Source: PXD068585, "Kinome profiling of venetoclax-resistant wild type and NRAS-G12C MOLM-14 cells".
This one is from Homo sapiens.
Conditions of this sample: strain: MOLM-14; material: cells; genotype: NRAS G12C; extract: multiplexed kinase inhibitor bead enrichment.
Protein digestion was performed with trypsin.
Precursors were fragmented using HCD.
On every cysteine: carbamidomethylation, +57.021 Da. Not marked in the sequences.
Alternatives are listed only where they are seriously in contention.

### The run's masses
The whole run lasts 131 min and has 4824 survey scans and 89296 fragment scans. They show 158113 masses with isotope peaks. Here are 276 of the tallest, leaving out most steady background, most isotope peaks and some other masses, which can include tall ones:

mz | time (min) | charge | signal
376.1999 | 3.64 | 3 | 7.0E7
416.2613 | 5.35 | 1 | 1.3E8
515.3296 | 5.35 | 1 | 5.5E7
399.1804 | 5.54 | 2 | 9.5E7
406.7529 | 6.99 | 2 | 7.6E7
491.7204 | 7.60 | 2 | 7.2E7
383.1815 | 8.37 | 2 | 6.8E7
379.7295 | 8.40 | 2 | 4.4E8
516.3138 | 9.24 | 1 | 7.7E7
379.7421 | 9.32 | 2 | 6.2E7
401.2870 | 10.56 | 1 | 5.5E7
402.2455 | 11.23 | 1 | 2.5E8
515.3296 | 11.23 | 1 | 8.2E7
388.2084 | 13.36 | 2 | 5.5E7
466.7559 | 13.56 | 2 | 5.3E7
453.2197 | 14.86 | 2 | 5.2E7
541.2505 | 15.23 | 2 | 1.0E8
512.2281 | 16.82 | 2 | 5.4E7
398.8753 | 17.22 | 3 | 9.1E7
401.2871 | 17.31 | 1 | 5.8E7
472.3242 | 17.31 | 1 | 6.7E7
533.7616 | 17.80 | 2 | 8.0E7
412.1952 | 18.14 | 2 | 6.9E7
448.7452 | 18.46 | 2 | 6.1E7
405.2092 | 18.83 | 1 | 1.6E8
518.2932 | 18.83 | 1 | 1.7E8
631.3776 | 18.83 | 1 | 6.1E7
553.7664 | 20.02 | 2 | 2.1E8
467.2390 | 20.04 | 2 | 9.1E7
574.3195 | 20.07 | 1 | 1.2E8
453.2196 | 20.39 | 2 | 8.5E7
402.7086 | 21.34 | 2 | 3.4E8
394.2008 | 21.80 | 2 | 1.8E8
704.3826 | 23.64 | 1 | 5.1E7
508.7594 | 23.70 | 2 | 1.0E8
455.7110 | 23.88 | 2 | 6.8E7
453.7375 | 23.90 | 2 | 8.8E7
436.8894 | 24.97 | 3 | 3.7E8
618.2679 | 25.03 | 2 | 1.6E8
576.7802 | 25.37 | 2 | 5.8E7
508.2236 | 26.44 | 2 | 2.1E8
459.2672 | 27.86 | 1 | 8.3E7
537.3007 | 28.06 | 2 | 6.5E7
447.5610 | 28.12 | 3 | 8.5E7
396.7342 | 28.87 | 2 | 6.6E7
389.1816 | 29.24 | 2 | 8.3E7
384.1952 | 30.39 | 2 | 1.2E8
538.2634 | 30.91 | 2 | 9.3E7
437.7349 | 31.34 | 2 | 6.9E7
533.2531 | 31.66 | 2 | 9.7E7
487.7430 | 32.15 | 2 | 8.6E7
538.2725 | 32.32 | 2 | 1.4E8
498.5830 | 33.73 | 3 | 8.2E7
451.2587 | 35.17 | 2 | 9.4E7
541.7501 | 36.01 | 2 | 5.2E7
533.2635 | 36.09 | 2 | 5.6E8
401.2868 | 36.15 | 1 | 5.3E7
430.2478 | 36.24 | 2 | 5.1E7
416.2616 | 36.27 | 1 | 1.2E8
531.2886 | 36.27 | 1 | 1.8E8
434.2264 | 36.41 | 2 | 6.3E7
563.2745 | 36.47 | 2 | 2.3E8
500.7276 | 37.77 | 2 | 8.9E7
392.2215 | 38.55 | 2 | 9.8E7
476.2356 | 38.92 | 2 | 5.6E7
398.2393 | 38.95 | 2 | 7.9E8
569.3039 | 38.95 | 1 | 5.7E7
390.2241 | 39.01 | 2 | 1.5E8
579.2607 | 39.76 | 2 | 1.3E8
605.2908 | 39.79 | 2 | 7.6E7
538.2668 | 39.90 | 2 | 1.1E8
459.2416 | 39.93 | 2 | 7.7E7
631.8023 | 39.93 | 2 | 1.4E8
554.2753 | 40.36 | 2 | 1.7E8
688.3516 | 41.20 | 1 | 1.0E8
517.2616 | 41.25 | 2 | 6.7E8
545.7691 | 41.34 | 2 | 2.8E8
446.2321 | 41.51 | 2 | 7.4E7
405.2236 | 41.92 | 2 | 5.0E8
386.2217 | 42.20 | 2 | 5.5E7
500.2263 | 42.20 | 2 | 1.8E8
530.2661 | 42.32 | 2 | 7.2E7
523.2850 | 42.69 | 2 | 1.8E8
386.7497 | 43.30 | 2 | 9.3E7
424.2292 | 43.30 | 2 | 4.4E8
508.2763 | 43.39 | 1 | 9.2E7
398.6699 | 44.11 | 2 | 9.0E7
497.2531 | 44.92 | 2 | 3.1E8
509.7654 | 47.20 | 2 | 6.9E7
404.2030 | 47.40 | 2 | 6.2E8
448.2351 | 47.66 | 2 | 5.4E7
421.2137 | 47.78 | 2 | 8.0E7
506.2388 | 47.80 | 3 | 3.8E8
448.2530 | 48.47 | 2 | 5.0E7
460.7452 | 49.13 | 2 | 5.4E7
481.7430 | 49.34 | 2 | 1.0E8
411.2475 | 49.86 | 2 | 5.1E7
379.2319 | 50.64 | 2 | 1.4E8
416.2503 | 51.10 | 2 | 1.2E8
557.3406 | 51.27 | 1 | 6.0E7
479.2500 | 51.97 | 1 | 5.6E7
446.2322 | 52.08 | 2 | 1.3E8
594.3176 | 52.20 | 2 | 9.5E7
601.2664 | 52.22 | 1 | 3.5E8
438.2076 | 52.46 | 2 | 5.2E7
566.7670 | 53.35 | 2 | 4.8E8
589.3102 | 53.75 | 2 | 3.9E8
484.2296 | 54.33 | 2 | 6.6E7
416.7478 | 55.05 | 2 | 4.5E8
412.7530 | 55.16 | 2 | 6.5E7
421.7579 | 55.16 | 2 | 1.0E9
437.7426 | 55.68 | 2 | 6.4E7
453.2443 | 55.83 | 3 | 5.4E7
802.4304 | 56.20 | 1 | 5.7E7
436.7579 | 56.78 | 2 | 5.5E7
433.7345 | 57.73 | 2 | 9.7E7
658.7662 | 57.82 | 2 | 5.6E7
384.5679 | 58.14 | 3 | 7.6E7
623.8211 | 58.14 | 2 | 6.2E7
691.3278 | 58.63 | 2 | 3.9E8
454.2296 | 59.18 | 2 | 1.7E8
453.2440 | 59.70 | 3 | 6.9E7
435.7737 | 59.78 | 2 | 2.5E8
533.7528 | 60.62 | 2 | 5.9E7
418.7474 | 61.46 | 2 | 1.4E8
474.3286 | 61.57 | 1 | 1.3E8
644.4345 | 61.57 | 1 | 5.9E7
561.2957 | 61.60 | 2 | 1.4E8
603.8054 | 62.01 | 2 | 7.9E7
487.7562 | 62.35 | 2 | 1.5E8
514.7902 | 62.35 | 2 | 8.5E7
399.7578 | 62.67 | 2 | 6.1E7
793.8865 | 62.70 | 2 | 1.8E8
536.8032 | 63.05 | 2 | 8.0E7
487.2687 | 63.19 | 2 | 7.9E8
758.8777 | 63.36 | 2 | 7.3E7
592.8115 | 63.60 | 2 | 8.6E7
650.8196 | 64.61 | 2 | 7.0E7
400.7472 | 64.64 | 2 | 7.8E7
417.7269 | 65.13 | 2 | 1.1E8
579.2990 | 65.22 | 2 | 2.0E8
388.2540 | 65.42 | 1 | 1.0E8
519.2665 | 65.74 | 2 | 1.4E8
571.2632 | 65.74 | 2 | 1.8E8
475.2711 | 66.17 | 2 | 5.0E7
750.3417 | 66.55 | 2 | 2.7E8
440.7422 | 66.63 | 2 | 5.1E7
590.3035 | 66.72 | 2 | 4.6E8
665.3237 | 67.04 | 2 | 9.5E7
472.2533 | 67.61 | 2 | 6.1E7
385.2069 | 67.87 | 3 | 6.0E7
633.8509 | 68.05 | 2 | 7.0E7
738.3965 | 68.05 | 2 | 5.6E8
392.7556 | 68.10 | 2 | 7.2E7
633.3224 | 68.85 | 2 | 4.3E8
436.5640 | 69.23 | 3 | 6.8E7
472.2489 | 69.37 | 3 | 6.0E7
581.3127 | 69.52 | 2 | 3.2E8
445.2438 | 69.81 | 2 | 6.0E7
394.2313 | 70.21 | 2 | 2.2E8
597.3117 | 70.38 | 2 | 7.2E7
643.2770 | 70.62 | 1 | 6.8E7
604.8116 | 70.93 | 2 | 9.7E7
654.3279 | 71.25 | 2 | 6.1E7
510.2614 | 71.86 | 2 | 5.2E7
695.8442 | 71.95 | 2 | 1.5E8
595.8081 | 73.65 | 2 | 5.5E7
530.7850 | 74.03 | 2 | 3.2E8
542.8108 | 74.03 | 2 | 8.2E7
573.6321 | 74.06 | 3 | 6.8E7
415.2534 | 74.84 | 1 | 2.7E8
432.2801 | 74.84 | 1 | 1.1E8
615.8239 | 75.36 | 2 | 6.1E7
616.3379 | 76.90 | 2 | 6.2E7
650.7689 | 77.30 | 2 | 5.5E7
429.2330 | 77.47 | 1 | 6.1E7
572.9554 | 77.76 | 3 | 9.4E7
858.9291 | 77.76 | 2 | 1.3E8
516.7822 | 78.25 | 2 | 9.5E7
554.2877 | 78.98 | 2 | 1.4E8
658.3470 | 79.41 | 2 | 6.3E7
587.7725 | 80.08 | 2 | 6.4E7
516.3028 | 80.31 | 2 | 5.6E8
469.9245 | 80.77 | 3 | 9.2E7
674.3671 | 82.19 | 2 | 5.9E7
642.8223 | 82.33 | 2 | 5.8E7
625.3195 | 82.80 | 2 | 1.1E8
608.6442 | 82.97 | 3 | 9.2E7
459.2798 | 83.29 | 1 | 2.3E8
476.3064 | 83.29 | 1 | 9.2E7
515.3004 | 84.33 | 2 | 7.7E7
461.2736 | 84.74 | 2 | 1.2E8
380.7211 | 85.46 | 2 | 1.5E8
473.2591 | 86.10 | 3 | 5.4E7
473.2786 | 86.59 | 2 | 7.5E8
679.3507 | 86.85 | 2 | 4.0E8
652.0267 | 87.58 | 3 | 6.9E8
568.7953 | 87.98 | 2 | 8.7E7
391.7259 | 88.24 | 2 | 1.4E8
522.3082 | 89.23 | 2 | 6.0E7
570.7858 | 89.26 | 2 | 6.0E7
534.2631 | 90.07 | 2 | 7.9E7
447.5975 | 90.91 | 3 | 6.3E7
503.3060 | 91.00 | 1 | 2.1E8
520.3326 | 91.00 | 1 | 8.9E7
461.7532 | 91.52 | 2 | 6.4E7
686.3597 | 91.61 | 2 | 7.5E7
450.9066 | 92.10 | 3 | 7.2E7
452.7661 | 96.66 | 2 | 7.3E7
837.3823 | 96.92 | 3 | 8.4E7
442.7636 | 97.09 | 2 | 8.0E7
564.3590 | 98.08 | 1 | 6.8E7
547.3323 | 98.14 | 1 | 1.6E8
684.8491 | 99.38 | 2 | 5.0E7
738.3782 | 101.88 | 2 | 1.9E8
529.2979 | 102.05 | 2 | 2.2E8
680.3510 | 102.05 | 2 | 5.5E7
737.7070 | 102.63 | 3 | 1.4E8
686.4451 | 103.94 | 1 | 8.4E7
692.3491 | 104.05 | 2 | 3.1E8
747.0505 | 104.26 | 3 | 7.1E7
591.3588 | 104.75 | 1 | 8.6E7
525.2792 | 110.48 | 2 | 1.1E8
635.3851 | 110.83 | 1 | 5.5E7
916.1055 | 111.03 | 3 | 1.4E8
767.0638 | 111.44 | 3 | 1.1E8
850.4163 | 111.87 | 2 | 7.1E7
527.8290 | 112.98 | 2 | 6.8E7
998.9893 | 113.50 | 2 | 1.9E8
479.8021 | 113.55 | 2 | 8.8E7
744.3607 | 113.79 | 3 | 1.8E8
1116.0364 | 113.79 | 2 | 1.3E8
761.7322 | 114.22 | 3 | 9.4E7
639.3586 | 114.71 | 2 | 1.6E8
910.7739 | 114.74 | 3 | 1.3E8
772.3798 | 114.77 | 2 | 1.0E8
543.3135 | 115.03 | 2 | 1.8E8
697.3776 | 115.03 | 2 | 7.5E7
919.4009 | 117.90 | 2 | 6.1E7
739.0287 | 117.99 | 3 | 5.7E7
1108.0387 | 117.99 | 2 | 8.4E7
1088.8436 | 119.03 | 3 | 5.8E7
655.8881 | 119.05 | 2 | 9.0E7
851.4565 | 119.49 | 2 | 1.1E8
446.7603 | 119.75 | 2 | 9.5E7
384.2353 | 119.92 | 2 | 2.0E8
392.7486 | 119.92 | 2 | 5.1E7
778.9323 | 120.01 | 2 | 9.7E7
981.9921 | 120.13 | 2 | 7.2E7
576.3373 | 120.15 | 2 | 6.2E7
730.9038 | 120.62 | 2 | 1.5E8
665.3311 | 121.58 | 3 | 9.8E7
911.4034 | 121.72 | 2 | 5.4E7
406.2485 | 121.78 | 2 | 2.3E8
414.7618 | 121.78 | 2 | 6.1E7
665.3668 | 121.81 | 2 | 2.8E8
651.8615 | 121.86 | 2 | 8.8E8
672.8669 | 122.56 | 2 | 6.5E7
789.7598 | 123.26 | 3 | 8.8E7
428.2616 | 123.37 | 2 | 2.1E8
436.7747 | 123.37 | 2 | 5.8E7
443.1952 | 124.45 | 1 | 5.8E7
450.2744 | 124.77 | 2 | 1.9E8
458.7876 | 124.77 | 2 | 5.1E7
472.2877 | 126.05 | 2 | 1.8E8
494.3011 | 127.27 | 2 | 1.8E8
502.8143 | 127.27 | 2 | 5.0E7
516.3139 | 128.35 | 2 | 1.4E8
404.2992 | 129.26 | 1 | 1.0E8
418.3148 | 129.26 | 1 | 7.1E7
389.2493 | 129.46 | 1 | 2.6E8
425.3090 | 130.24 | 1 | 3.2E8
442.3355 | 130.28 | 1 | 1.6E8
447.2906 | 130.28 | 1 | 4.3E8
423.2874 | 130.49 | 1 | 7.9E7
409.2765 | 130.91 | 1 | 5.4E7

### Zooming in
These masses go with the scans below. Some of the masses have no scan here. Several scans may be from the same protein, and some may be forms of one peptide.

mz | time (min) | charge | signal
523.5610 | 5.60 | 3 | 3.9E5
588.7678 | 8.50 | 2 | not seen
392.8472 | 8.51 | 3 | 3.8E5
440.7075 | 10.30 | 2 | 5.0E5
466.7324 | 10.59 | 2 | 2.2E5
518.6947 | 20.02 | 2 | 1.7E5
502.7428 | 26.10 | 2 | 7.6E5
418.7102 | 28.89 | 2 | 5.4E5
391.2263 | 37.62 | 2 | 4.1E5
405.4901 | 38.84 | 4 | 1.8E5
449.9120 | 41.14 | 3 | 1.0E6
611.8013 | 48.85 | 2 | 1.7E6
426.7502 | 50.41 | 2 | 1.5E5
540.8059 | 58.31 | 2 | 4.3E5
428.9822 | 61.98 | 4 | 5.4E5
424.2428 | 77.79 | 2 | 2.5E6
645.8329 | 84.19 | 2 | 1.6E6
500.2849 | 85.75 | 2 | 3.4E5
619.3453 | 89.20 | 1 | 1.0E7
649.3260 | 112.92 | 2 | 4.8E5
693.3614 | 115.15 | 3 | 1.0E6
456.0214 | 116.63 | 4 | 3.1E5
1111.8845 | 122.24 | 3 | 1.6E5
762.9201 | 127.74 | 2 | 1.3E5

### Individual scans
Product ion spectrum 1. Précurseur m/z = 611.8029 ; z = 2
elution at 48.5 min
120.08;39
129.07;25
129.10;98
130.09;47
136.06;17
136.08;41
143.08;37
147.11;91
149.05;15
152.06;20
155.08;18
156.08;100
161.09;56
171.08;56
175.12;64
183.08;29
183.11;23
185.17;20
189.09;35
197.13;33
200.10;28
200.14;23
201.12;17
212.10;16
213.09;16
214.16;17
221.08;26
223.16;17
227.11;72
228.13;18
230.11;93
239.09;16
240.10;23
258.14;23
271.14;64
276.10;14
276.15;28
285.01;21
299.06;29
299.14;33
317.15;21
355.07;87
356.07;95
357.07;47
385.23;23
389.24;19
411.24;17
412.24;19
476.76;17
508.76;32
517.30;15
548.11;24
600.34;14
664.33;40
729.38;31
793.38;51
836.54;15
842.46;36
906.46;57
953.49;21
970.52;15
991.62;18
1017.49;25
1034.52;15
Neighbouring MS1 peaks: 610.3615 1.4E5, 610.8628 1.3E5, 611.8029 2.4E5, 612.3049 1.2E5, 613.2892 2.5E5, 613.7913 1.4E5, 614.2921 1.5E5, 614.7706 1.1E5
Peptide call: STQLEM[+15.9949]QLEK
Confidence: firm
Source protein: CDK-activating kinase assembly factor MAT1 (MNAT1, P51948)
Matched peaks: 147.11 = y(1) | 276.15 = y(2) | 389.24 = y(3) | 517.30 = y(4) | 664.33 = y(5) | 793.38 = y(6) | 906.46 = y(7) | 1034.52 = y(8) | 189.09 = b(2) | 317.15 = b(3) | 129.10 = y(1)-18 | 130.09 = y(1)-17 | 258.14 = y(2)-18 | 600.34 = y(5)-64 | 729.38 = y(6)-64 | 842.46 = y(7)-64 | 970.52 = y(8)-64 | 1017.49 = y(8)-17 | 508.76 = y(8)-18^2 | 171.08 = b(2)-18 | 299.14 = b(3)-18 | 161.09 = a(2)

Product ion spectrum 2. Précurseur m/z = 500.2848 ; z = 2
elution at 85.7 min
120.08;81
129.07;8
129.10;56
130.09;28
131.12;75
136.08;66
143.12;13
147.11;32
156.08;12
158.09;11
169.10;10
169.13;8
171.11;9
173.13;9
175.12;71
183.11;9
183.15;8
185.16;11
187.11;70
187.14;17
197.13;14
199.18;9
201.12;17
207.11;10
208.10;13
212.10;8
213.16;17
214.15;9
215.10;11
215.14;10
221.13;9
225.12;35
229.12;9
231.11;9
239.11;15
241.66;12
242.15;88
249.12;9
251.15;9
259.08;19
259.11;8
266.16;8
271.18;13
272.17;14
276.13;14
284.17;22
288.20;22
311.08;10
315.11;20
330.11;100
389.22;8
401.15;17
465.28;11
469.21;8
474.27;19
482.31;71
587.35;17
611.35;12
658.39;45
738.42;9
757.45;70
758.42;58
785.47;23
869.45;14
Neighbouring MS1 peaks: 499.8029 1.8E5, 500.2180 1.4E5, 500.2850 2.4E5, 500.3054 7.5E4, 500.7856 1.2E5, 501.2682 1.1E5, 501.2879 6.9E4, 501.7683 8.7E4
Peptide call: LQFEPPLR
Confidence: firm
Source protein: Mitogen-activated protein kinase kinase kinase kinase 5 (MAP4K5, Q9Y4K4)
Matched peaks: 175.12 = y(1) | 288.20 = y(2) | 482.31 = y(4) | 241.66 = y(4)^2 | 611.35 = y(5) | 758.42 = y(6) | 242.15 = b(2) | 389.22 = b(3) | 158.09 = y(1)-17 | 271.18 = y(2)-17 | 465.28 = y(4)-17 | 869.45 = y(7)-17 | 225.12 = b(2)-17 | 214.15 = a(2) | 120.08 = immonium F

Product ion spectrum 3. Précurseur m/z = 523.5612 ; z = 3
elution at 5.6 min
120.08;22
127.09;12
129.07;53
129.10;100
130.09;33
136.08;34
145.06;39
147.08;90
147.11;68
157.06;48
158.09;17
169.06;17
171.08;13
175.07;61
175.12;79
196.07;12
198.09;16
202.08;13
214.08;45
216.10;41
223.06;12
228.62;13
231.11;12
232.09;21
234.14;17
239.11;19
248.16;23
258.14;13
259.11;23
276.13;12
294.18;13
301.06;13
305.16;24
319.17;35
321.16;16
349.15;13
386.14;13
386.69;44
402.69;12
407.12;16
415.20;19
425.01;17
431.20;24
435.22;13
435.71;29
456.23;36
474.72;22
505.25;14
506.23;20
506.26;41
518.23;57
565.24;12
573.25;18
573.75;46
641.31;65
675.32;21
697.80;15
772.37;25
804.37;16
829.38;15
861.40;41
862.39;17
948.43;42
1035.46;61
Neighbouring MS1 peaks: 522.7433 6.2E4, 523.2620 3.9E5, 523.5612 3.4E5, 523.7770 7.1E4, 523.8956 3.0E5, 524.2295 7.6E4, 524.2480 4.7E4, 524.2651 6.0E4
Peptide call: SSGSSQSSGYGQHGSR
Confidence: firm
Source protein: Filaggrin-2 (FLG2, Q5D862), a common contaminant
Matched peaks: 175.12 = y(1) | 319.17 = y(3) | 456.23 = y(4) | 228.62 = y(4)^2 | 641.31 = y(6) | 321.16 = y(6)^2 | 804.37 = y(7) | 402.69 = y(7)^2 | 861.40 = y(8) | 431.20 = y(8)^2 | 948.43 = y(9) | 474.72 = y(9)^2 | 1035.46 = y(10) | 518.23 = y(10)^2 | 697.80 = y(14)^2 | 175.07 = b(2) | 232.09 = b(3) | 158.09 = y(1)-17 | 573.25 = y(11)-18^2 | 573.75 = y(11)-17^2 | 157.06 = b(2)-18 | 214.08 = b(3)-18 | 147.08 = a(2) | 145.06 = SG internal | 198.09 = SQ-18 internal | 216.10 = SQ internal | 349.15 = YGQ internal | 136.08 = immonium Y

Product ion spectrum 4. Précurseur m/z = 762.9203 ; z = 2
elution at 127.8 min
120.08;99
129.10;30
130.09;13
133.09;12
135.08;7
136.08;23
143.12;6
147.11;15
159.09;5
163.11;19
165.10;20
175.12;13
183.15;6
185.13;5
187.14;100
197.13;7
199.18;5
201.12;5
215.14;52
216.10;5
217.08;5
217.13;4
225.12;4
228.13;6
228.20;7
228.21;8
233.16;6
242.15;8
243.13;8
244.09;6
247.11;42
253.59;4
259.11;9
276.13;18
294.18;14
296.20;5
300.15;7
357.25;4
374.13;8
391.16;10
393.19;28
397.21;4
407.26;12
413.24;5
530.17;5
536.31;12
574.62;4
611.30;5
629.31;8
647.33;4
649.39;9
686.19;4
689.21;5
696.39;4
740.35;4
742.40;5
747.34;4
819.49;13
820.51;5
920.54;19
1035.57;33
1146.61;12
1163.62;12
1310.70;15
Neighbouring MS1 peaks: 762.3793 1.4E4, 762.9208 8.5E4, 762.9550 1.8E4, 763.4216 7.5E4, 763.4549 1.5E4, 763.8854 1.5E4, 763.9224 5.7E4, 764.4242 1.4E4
Peptide call: TLFQDTGLLEIFK
Confidence: firm
Source protein: cGMP-inhibited 3',5'-cyclic phosphodiesterase 3B (PDE3B, Q13370)
Matched peaks: 147.11 = y(1) | 294.18 = y(2) | 407.26 = y(3) | 536.31 = y(4) | 649.39 = y(5) | 819.49 = y(7) | 920.54 = y(8) | 1035.57 = y(9) | 1163.62 = y(10) | 1310.70 = y(11) | 215.14 = b(2) | 129.10 = y(1)-18 | 130.09 = y(1)-17 | 1146.61 = y(10)-17 | 647.33 = y(11)-17^2 | 197.13 = b(2)-18 | 187.14 = a(2) | 216.10 = QD-28 internal | 217.08 = DT internal | 225.12 = LE-18 internal | 243.13 = LE internal | 244.09 = QD internal | 276.13 = FQ internal | 391.16 = FQD internal | 413.24 = GLLE internal | 120.08 = immonium F

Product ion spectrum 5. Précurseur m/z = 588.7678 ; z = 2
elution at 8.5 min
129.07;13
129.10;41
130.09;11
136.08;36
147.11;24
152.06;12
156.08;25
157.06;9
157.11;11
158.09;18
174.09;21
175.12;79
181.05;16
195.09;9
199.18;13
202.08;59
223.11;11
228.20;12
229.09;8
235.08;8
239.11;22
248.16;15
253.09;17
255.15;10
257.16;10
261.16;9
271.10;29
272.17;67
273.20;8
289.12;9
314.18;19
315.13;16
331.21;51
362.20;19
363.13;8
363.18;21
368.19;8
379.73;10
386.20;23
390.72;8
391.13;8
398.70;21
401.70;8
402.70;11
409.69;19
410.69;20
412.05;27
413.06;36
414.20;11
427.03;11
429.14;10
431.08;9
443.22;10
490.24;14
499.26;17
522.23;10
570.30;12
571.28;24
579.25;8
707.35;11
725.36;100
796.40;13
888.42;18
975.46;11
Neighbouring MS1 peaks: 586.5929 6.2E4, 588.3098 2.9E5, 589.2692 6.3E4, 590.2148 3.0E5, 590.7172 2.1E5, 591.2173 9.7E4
Peptide call: NSSYPETGHGK
Confidence: firm
Source protein: Cyclin-dependent kinase 17 (CDK17, Q00537)
Matched peaks: 147.11 = y(1) | 499.26 = y(5) | 725.36 = y(7) | 363.18 = y(7)^2 | 888.42 = y(8) | 975.46 = y(9) | 202.08 = b(2) | 289.12 = b(3) | 129.10 = y(1)-18 | 130.09 = y(1)-17 | 707.35 = y(7)-18 | 271.10 = b(3)-18 | 174.09 = a(2) | 522.23 = PETGH internal | 579.25 = PETGHG internal | 136.08 = immonium Y

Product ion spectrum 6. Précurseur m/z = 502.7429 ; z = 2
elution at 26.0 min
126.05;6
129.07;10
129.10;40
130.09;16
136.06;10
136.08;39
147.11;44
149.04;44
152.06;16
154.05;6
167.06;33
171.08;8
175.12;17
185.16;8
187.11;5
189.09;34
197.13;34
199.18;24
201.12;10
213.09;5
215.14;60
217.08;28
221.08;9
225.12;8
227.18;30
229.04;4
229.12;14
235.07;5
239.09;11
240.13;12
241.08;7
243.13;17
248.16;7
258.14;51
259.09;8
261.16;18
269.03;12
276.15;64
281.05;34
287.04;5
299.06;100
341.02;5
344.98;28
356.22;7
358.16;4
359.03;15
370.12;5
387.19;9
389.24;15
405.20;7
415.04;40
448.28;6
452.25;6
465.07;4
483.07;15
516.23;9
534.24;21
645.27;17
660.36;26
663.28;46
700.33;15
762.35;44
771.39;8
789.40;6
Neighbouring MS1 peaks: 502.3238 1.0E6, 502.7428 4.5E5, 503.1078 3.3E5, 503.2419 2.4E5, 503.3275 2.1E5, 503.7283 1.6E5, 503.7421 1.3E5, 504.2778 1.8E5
Peptide call: EIVEEEEK
Confidence: firm
Source protein: cGMP-inhibited 3',5'-cyclic phosphodiesterase 3B (PDE3B, Q13370)
Matched peaks: 147.11 = y(1) | 276.15 = y(2) | 405.20 = y(3) | 534.24 = y(4) | 663.28 = y(5) | 762.35 = y(6) | 243.13 = b(2) | 129.10 = y(1)-18 | 130.09 = y(1)-17 | 258.14 = y(2)-18 | 387.19 = y(3)-18 | 516.23 = y(4)-18 | 645.27 = y(5)-18 | 225.12 = b(2)-18 | 215.14 = a(2) | 358.16 = VEE internal

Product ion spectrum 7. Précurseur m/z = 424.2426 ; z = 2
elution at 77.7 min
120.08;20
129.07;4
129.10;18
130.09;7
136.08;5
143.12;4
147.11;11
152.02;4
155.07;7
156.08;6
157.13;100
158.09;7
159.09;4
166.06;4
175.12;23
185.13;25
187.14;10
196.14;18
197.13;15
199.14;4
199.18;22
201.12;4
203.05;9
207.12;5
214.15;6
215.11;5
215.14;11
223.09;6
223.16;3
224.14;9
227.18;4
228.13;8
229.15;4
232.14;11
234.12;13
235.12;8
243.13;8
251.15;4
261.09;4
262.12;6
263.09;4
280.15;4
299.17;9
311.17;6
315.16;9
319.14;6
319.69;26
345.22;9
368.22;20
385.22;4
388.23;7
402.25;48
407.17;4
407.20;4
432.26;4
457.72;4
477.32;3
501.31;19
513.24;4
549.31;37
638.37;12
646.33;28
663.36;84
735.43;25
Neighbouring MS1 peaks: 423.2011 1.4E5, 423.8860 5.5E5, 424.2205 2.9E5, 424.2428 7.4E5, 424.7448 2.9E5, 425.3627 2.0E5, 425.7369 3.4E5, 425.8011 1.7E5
Peptide call: ALNFGLGR
Confidence: firm
Source protein: G2/mitotic-specific cyclin-B1 (CCNB1, P14635)
Matched peaks: 175.12 = y(1) | 232.14 = y(2) | 345.22 = y(3) | 402.25 = y(4) | 549.31 = y(5) | 663.36 = y(6) | 185.13 = b(2) | 299.17 = b(3) | 158.09 = y(1)-17 | 215.11 = y(2)-17 | 385.22 = y(4)-17 | 646.33 = y(6)-17 | 157.13 = a(2) | 228.13 = LN internal | 234.12 = NF-28 internal | 262.12 = NF internal | 319.14 = NFG internal | 120.08 = immonium F

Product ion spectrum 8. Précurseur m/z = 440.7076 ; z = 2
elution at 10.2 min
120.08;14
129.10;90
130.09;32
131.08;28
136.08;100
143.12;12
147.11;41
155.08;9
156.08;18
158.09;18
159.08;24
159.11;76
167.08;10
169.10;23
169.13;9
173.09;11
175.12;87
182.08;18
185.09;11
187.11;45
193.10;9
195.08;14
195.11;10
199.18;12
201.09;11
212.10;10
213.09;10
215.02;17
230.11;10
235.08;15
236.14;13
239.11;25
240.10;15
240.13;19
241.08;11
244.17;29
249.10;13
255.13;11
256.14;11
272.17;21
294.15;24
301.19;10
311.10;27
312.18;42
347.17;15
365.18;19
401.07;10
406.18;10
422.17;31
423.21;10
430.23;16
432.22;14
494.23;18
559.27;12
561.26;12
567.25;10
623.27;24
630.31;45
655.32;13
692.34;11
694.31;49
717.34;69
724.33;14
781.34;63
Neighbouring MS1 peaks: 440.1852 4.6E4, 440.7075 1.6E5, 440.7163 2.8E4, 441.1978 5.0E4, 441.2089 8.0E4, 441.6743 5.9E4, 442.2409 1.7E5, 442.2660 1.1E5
Peptide call: VSAEEAM[+15.9949]K
Confidence: firm
Source protein: Cyclin-dependent kinase 17 (CDK17, Q00537)
Matched peaks: 147.11 = y(1) | 294.15 = y(2) | 365.18 = y(3) | 494.23 = y(4) | 623.27 = y(5) | 694.31 = y(6) | 781.34 = y(7) | 187.11 = b(2) | 129.10 = y(1)-18 | 130.09 = y(1)-17 | 301.19 = y(3)-64 | 430.23 = y(4)-64 | 239.11 = y(4)-17^2 | 559.27 = y(5)-64 | 630.31 = y(6)-64 | 717.34 = y(7)-64 | 169.10 = b(2)-18 | 240.13 = b(3)-18 | 159.11 = a(2)

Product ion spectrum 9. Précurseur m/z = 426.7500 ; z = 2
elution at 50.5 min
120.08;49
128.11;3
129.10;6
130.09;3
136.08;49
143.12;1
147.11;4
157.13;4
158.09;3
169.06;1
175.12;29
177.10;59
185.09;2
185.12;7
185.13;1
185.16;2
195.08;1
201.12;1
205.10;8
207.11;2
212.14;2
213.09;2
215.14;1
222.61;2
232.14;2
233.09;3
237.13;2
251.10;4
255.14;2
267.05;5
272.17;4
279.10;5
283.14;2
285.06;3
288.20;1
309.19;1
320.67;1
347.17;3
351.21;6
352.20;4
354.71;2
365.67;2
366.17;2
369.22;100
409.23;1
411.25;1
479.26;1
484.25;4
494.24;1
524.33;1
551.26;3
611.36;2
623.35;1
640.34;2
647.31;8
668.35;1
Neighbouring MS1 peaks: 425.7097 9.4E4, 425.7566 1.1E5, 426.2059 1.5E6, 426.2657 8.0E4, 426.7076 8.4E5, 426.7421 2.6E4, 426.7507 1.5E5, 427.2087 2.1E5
Peptide call: unknown

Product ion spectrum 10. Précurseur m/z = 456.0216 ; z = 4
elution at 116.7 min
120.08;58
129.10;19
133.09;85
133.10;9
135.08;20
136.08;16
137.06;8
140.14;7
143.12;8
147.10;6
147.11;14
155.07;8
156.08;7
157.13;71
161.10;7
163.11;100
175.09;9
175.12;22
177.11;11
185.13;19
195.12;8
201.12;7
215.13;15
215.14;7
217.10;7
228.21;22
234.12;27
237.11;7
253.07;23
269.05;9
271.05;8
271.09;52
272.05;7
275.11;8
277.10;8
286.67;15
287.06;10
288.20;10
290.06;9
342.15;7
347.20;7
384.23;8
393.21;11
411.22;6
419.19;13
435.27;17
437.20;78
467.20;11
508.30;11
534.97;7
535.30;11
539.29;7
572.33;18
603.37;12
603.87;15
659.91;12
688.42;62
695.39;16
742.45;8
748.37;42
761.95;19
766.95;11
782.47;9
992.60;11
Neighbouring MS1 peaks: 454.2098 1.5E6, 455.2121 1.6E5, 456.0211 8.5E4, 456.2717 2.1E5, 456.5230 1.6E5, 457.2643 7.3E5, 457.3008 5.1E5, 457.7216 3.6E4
Peptide call: ALNFGLGRPLPLHFLR
Confidence: firm
Source protein: G2/mitotic-specific cyclin-B1 (CCNB1, P14635)
Matched peaks: 175.12 = y(1) | 288.20 = y(2) | 435.27 = y(3) | 572.33 = y(4) | 286.67 = y(4)^2 | 782.47 = y(6) | 992.60 = y(8) | 603.37 = y(10)^2 | 659.91 = y(11)^2 | 688.42 = y(12)^2 | 761.95 = y(13)^2 | 508.30 = y(13)^3 | 185.13 = b(2) | 157.13 = a(2) | 120.08 = immonium F | 603.87 = y(10)^2 M+1

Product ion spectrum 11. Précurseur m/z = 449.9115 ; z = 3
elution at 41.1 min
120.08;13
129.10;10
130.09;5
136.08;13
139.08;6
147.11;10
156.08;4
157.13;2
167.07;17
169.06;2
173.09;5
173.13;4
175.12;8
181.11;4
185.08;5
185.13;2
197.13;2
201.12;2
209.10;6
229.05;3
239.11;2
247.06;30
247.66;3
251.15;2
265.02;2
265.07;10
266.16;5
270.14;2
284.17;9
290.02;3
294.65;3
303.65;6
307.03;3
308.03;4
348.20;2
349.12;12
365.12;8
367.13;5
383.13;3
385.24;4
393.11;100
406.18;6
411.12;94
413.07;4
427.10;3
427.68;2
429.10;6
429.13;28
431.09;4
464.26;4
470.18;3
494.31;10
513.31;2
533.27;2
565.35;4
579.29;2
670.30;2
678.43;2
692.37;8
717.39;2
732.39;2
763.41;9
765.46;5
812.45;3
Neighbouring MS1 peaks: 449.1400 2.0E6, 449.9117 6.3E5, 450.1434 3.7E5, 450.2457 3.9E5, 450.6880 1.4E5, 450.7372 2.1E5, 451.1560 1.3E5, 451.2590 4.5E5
Peptide call: M[+15.9949]GQHISLAPIHK
Confidence: good
Source protein: CDK-activating kinase assembly factor MAT1 (MNAT1, P51948)
Matched peaks: 147.11 = y(1) | 284.17 = y(2) | 494.31 = y(4) | 247.66 = y(4)^2 | 565.35 = y(5) | 678.43 = y(6) | 765.46 = y(7) | 470.18 = b(4) | 670.30 = b(6) | 129.10 = y(1)-18 | 130.09 = y(1)-17 | 266.16 = y(2)-18 | 406.18 = b(4)-64

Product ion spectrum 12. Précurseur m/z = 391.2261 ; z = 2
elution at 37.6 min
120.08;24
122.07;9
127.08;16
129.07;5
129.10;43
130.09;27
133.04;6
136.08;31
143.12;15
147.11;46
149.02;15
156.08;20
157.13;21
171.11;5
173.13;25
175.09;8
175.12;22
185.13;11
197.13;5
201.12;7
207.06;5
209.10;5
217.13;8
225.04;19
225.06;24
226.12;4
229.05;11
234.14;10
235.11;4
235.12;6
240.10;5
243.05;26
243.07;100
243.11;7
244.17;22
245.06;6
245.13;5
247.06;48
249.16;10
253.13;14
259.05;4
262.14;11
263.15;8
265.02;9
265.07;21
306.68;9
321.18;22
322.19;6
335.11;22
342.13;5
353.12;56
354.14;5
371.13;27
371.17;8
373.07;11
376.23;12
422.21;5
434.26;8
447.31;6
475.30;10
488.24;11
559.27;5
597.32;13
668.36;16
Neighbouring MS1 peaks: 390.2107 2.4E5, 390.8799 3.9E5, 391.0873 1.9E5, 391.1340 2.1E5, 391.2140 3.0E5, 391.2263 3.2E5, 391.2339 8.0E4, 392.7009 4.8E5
Peptide call: IAYISSK
Confidence: firm
Source protein: cGMP-inhibited 3',5'-cyclic phosphodiesterase 3B (PDE3B, Q13370)
Matched peaks: 147.11 = y(1) | 234.14 = y(2) | 321.18 = y(3) | 434.26 = y(4) | 597.32 = y(5) | 668.36 = y(6) | 185.13 = b(2) | 129.10 = y(1)-18 | 130.09 = y(1)-17 | 157.13 = a(2) | 136.08 = immonium Y

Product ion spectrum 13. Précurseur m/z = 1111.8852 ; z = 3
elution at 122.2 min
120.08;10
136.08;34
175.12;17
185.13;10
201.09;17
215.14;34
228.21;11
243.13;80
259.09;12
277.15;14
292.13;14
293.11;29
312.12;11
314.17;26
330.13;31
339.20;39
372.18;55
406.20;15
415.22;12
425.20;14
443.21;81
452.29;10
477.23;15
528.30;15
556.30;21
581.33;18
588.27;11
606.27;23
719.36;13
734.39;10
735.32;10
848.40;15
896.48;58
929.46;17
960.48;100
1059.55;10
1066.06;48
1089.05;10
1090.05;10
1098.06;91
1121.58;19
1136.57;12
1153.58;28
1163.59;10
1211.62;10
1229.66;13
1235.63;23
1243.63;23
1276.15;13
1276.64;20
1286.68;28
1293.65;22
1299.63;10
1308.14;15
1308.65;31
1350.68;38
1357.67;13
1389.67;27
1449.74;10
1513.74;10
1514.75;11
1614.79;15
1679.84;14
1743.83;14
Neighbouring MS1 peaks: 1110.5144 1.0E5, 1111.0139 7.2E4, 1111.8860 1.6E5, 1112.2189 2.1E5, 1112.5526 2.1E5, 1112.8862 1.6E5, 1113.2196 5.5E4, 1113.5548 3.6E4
Peptide call: LEEALYEYQPLQIETYGPHVPELEM[+15.9949]LGR
Confidence: firm
Source protein: CDK-activating kinase assembly factor MAT1 (MNAT1, P51948)
Matched peaks: 175.12 = y(1) | 734.39 = y(6) | 960.48 = y(8) | 1059.55 = y(9) | 1293.65 = y(11) | 1350.68 = y(12) | 1513.74 = y(13) | 1614.79 = y(14) | 1743.83 = y(15) | 1098.06 = y(19)^2 | 1243.63 = y(21)^2 | 1308.14 = y(22)^2 | 1389.67 = y(23)^2 | 243.13 = b(2) | 372.18 = b(3) | 443.21 = b(4) | 556.30 = b(5) | 719.36 = b(6) | 848.40 = b(7) | 896.48 = y(8)-64 | 1229.66 = y(11)-64 | 1276.64 = y(11)-17 | 1286.68 = y(12)-64 | 1449.74 = y(13)-64 | 1679.84 = y(15)-64 | 1066.06 = y(19)-64^2 | 1089.05 = y(19)-18^2 | 1153.58 = y(20)-17^2 | 1211.62 = y(21)-64^2 | 1276.15 = y(22)-64^2 | 1299.63 = y(22)-17^2 | 1357.67 = y(23)-64^2 | 425.20 = b(4)-18 | 215.14 = a(2) | 415.22 = a(4) | 528.30 = a(5) | 185.13 = AL internal | 201.09 = EA internal | 259.09 = EE internal | 277.15 = LY internal | 292.13 = YQ internal | 293.11 = YE internal | 312.12 = EEA-18 internal | 314.17 = EAL internal | 330.13 = EEA internal | 339.20 = QPL internal | 406.20 = LYE internal | 452.29 = PLQI internal | 477.23 = EALY internal | 581.33 = PLQIE internal | 136.08 = immonium Y | 1308.65 = y(22)^2 M+1 | 1514.75 = y(13) M+1

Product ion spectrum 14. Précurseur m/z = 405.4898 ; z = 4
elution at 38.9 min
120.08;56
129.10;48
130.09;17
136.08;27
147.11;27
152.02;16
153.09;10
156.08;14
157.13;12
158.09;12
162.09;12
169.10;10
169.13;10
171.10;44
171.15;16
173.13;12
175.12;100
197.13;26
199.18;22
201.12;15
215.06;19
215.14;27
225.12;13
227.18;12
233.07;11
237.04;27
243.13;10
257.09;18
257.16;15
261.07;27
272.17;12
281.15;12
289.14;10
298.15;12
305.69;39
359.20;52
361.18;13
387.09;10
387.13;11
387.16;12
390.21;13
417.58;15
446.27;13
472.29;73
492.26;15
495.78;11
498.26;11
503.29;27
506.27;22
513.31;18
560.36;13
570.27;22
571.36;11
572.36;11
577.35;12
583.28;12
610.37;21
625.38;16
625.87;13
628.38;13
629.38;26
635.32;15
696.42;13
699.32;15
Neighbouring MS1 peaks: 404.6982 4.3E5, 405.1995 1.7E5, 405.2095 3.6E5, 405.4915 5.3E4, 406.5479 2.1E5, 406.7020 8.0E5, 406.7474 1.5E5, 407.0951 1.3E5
Peptide call: VPTAPAATSKPGLRPR
Confidence: good
Source protein: G2/mitotic-specific cyclin-B1 (CCNB1, P14635)
Matched peaks: 175.12 = y(1) | 272.17 = y(2) | 577.35 = y(11)^2 | 625.87 = y(12)^2 | 417.58 = y(12)^3 | 197.13 = b(2) | 158.09 = y(1)-17 | 169.13 = a(2)

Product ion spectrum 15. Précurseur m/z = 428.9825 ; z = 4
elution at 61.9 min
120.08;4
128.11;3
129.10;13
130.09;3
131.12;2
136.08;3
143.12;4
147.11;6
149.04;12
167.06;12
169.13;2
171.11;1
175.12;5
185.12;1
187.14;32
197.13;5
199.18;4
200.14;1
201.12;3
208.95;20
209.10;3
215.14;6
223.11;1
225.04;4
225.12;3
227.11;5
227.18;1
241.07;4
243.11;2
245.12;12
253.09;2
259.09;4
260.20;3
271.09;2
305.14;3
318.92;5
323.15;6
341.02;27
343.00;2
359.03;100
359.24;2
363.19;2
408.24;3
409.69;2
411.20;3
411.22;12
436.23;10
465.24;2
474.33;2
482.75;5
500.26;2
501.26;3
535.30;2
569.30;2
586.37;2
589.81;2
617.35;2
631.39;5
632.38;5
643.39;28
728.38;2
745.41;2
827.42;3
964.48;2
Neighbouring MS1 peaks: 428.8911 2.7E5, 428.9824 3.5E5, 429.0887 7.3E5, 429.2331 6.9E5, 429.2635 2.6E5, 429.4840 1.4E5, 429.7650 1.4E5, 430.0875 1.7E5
Peptide call: HANIVTLHDIVHTDK
Confidence: good
Source protein: Cyclin-dependent kinase 17 (CDK17, Q00537)
Matched peaks: 147.11 = y(1) | 363.19 = y(3) | 827.42 = y(7) | 964.48 = y(8) | 482.75 = y(8)^2 | 589.81 = y(10)^2 | 209.10 = b(2) | 323.15 = b(3) | 436.23 = b(4) | 535.30 = b(5) | 501.26 = b(9)^2 | 129.10 = y(1)-18 | 130.09 = y(1)-17 | 305.14 = b(3)-18 | 408.24 = a(4)

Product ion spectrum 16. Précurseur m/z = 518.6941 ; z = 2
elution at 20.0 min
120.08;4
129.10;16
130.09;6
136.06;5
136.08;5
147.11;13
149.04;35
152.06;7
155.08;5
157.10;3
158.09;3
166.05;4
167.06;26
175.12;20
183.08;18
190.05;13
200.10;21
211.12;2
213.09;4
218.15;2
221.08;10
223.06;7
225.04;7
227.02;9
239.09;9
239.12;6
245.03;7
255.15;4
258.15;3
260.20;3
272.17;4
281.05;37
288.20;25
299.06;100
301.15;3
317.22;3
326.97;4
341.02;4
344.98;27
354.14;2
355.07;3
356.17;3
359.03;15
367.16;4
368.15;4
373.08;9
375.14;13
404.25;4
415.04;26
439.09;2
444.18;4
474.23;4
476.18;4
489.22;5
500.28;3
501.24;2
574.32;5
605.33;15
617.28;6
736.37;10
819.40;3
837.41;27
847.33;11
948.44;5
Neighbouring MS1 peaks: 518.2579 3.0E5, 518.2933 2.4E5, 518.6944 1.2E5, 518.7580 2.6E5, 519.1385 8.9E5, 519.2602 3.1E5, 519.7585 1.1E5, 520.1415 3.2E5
Peptide call: [+42.0106]-M[+15.9949]DDQGCPR
Confidence: good
Source protein: CDK-activating kinase assembly factor MAT1 (MNAT1, P51948)
Matched peaks: 175.12 = y(1) | 272.17 = y(2) | 489.22 = y(4) | 617.28 = y(5) | 847.33 = y(7) | 190.05 = b(1) | 158.09 = y(1)-17 | 255.15 = y(2)-17

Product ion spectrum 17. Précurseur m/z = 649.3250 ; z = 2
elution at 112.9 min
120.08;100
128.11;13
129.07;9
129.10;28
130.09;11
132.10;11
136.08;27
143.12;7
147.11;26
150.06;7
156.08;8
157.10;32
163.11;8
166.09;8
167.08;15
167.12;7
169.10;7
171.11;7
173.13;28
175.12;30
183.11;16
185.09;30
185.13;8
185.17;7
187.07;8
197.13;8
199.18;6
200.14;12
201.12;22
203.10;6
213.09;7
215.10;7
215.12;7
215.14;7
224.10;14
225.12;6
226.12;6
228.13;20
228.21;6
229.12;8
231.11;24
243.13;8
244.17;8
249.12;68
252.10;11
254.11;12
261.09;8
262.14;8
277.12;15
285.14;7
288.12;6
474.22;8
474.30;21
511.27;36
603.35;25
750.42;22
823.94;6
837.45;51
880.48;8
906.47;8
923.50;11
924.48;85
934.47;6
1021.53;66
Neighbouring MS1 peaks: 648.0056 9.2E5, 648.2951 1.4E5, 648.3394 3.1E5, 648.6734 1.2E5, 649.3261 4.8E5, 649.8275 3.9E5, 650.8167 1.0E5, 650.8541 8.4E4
Peptide call: EFPSSFESLVR
Confidence: firm
Source protein: MOB kinase activator 2 (MOB2, Q70IA6)
Matched peaks: 175.12 = y(1) | 474.30 = y(4) | 603.35 = y(5) | 750.42 = y(6) | 837.45 = y(7) | 924.48 = y(8) | 1021.53 = y(9) | 511.27 = y(9)^2 | 277.12 = b(2) | 906.47 = y(8)-18 | 249.12 = a(2) | 157.10 = PS-28 internal | 167.08 = PS-18 internal | 173.13 = SL-28 internal | 183.11 = SL-18 internal | 185.09 = PS internal | 201.12 = SL internal | 120.08 = immonium F

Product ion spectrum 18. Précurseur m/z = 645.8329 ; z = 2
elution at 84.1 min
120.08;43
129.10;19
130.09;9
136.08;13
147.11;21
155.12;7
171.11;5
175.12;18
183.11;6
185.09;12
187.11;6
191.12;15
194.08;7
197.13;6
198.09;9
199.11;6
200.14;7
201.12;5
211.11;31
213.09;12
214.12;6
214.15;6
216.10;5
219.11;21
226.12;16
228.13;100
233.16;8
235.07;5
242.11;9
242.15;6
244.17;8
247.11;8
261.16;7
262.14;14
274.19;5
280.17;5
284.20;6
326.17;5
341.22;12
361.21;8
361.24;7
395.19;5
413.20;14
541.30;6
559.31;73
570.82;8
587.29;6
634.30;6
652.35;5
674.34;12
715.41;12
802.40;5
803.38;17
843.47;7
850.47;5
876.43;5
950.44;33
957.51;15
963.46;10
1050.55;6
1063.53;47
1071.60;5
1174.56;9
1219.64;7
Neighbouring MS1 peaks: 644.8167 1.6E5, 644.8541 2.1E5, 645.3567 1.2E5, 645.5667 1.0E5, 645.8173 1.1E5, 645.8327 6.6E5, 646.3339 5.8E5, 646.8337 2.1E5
Peptide call: VQLFEDPTVDK
Confidence: firm
Source protein: CDK-activating kinase assembly factor MAT1 (MNAT1, P51948)
Matched peaks: 147.11 = y(1) | 262.14 = y(2) | 361.21 = y(3) | 559.31 = y(5) | 674.34 = y(6) | 803.38 = y(7) | 950.44 = y(8) | 1063.53 = y(9) | 228.13 = b(2) | 341.22 = b(3) | 129.10 = y(1)-18 | 130.09 = y(1)-17 | 541.30 = y(5)-18 | 1174.56 = y(10)-17 | 587.29 = y(10)-18^2 | 211.11 = b(2)-17 | 200.14 = a(2) | 171.11 = PT-28 internal | 183.11 = TV-18 internal | 185.09 = DP-28 internal | 199.11 = PT internal | 201.12 = TV internal | 213.09 = DP internal | 214.15 = QL-28 internal | 233.16 = LF-28 internal | 242.15 = QL internal | 261.16 = LF internal | 413.20 = DPTV internal | 120.08 = immonium F

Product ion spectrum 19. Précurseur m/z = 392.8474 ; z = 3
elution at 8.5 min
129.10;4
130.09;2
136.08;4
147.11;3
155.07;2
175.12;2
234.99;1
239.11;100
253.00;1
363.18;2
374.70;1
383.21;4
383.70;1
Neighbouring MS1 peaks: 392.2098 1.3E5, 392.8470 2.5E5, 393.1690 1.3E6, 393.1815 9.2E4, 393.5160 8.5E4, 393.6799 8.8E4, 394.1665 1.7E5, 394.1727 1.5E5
Peptide call: NSSYPETGHGK
Confidence: tentative
Source protein: Cyclin-dependent kinase 17 (CDK17, Q00537), if the peptide is right
Matched peaks: 147.11 = y(1) | 363.18 = y(7)^2 | 129.10 = y(1)-18 | 130.09 = y(1)-17 | 136.08 = immonium Y

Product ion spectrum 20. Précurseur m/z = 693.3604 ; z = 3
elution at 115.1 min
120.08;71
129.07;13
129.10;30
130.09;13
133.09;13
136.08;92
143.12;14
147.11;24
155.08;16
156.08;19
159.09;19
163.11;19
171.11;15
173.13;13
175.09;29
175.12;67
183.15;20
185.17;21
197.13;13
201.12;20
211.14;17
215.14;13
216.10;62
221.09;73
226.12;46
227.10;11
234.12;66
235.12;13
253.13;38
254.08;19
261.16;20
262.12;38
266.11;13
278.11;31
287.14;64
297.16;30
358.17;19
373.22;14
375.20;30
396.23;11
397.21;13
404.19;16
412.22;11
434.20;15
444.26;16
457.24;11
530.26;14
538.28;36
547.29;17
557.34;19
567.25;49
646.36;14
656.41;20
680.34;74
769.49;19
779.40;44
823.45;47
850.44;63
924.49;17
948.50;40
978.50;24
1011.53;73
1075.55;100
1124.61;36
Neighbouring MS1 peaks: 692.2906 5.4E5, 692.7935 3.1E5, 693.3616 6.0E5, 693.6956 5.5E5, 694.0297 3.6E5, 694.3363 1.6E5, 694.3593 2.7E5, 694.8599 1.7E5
Peptide call: TNAFLVATNAPQAVLYNDR
Confidence: firm
Source protein: cGMP-inhibited 3',5'-cyclic phosphodiesterase 3B (PDE3B, Q13370)
Matched peaks: 175.12 = y(1) | 404.19 = y(3) | 567.25 = y(4) | 680.34 = y(5) | 779.40 = y(6) | 850.44 = y(7) | 978.50 = y(8) | 1075.55 = y(9) | 538.28 = y(9)^2 | 216.10 = b(2) | 287.14 = b(3) | 434.20 = b(4) | 547.29 = b(5) | 646.36 = b(6) | 530.26 = b(5)-17 | 143.12 = VA-28 internal | 171.11 = VA internal | 226.12 = PQ internal | 261.16 = FL internal | 278.11 = YN internal | 297.16 = APQ internal | 358.17 = ATNA internal | 396.23 = PQAV internal | 120.08 = immonium F | 136.08 = immonium Y

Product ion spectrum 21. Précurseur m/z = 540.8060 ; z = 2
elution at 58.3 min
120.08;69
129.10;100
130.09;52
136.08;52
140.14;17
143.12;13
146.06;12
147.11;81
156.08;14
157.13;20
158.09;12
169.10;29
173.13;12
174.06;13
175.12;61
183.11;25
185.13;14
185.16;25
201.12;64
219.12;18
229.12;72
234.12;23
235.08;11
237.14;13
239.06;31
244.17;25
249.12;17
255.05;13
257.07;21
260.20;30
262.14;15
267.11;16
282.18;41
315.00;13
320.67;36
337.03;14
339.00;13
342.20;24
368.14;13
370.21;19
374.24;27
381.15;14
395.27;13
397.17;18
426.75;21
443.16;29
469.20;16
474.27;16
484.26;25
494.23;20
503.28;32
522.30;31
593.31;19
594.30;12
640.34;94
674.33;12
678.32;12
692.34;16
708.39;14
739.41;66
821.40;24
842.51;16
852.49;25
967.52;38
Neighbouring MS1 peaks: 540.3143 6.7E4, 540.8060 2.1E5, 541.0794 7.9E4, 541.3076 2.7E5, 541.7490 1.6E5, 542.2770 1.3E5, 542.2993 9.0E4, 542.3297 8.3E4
Peptide call: LDIVHENLK
Confidence: firm
Source protein: Cyclin-dependent kinase 17 (CDK17, Q00537)
Matched peaks: 147.11 = y(1) | 260.20 = y(2) | 374.24 = y(3) | 503.28 = y(4) | 640.34 = y(5) | 320.67 = y(5)^2 | 739.41 = y(6) | 370.21 = y(6)^2 | 852.49 = y(7) | 426.75 = y(7)^2 | 967.52 = y(8) | 484.26 = y(8)^2 | 229.12 = b(2) | 342.20 = b(3) | 129.10 = y(1)-18 | 130.09 = y(1)-17 | 201.12 = a(2) | 381.15 = HEN internal | 494.23 = HENL internal

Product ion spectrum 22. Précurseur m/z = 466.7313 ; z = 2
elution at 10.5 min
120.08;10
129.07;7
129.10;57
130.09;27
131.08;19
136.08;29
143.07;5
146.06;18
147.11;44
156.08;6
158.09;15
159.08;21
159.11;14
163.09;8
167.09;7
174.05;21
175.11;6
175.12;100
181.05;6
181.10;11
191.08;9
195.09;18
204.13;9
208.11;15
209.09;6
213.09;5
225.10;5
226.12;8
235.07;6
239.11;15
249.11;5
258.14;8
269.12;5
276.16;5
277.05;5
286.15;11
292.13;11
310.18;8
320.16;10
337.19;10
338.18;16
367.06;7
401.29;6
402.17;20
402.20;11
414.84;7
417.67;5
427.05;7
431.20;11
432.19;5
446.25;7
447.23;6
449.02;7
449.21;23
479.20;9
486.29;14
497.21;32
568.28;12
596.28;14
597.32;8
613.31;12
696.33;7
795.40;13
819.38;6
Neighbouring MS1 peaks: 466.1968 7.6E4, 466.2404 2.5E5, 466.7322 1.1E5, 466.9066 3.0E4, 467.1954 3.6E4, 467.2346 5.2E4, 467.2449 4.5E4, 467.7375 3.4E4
Peptide call: HGSSQVW[+3.9949]K
Confidence: good
Source protein: Filaggrin-2 (FLG2, Q5D862), a common contaminant
Matched peaks: 147.11 = y(1) | 337.19 = y(2) | 795.40 = y(7) | 195.09 = b(2) | 497.21 = b(5) | 249.11 = b(5)^2 | 596.28 = b(6) | 129.10 = y(1)-18 | 130.09 = y(1)-17 | 320.16 = y(2)-17 | 479.20 = b(5)-18 | 167.09 = a(2) | 568.28 = a(6) | 402.20 = SSQV internal

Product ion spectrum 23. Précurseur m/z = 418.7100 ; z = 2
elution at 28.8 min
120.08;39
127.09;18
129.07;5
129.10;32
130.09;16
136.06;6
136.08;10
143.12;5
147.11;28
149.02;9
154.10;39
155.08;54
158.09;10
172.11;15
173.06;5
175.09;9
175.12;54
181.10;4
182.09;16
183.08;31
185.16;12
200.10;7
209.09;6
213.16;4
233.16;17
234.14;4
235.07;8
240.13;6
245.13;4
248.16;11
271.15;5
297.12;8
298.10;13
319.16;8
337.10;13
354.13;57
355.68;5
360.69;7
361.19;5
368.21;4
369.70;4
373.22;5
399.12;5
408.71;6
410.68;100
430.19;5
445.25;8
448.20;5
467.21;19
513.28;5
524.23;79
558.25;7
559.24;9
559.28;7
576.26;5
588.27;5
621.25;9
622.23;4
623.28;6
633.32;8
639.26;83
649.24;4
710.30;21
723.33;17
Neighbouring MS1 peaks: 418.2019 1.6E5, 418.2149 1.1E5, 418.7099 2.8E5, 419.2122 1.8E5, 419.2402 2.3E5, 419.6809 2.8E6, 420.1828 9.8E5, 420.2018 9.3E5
Peptide call: LFQEGDK
Confidence: firm
Source protein: cGMP-inhibited 3',5'-cyclic phosphodiesterase 3B (PDE3B, Q13370)
Matched peaks: 147.11 = y(1) | 319.16 = y(3) | 448.20 = y(4) | 576.26 = y(5) | 723.33 = y(6) | 129.10 = y(1)-18 | 130.09 = y(1)-17 | 430.19 = y(4)-18 | 559.24 = y(5)-17 | 558.25 = b(5)-17 | 233.16 = a(2) | 120.08 = immonium F

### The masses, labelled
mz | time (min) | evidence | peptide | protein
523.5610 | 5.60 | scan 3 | SSGSSQSSGYGQHGSR | FLG2, a contaminant
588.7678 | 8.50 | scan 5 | NSSYPETGHGK | CDK17
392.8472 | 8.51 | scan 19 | NSSYPETGHGK (uncertain) | CDK17, if the peptide is right
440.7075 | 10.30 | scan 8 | VSAEEAM[+15.9949]K | CDK17
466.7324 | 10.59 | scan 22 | HGSSQVW[+3.9949]K | FLG2, a contaminant
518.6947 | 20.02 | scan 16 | [+42.0106]-M[+15.9949]DDQGCPR | MNAT1
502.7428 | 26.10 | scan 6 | EIVEEEEK | PDE3B
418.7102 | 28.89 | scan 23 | LFQEGDK | PDE3B
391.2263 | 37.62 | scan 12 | IAYISSK | PDE3B
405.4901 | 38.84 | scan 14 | VPTAPAATSKPGLRPR | CCNB1
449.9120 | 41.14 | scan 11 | M[+15.9949]GQHISLAPIHK | MNAT1
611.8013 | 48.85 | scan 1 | STQLEM[+15.9949]QLEK | MNAT1
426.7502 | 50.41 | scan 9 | unlabelled | -
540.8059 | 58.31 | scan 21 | LDIVHENLK | CDK17
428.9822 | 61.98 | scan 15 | HANIVTLHDIVHTDK | CDK17
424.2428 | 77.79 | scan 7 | ALNFGLGR | CCNB1
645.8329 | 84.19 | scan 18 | VQLFEDPTVDK | MNAT1
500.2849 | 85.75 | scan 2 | LQFEPPLR | MAP4K5
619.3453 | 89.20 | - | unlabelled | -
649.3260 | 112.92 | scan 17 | EFPSSFESLVR | MOB2
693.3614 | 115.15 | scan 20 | TNAFLVATNAPQAVLYNDR | PDE3B
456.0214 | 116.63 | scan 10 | ALNFGLGRPLPLHFLR | CCNB1
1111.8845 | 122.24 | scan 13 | LEEALYEYQPLQIETYGPHVPELEM[+15.9949]LGR | MNAT1
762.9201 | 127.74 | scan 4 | TLFQDTGLLEIFK | PDE3B

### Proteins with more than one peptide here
- Scans 1, 11, 13, 16 and 18: 5 peptides of CDK-activating kinase assembly factor MAT1 (MNAT1, P51948). These scans cover residues 1-8, 60-70, 205-214 and 229-268 of its 309 residues.
- Scans 3 and 22: 2 peptides of Filaggrin-2 (FLG2, Q5D862), a common contaminant. These scans cover residues 622-637 and 2338-2345 of its 2391 residues.
- Scans 4, 6, 12, 20 and 23: 5 peptides of cGMP-inhibited 3',5'-cyclic phosphodiesterase 3B (PDE3B, Q13370). These scans cover residues 633-639, 702-714, 784-790, 829-847 and 1074-1081 of its 1112 residues.
- Scans 5, 8, 15 and 21: 4 peptides of Cyclin-dependent kinase 17 (CDK17, Q00537). These scans cover residues 94-102, 247-261, 462-469 and 505-515 of its 523 residues. Scan 19 may belong here too.
- Scans 7, 10 and 14: 3 peptides of G2/mitotic-specific cyclin-B1 (CCNB1, P14635). These scans cover residues 27-42 and 292-307 of its 433 residues.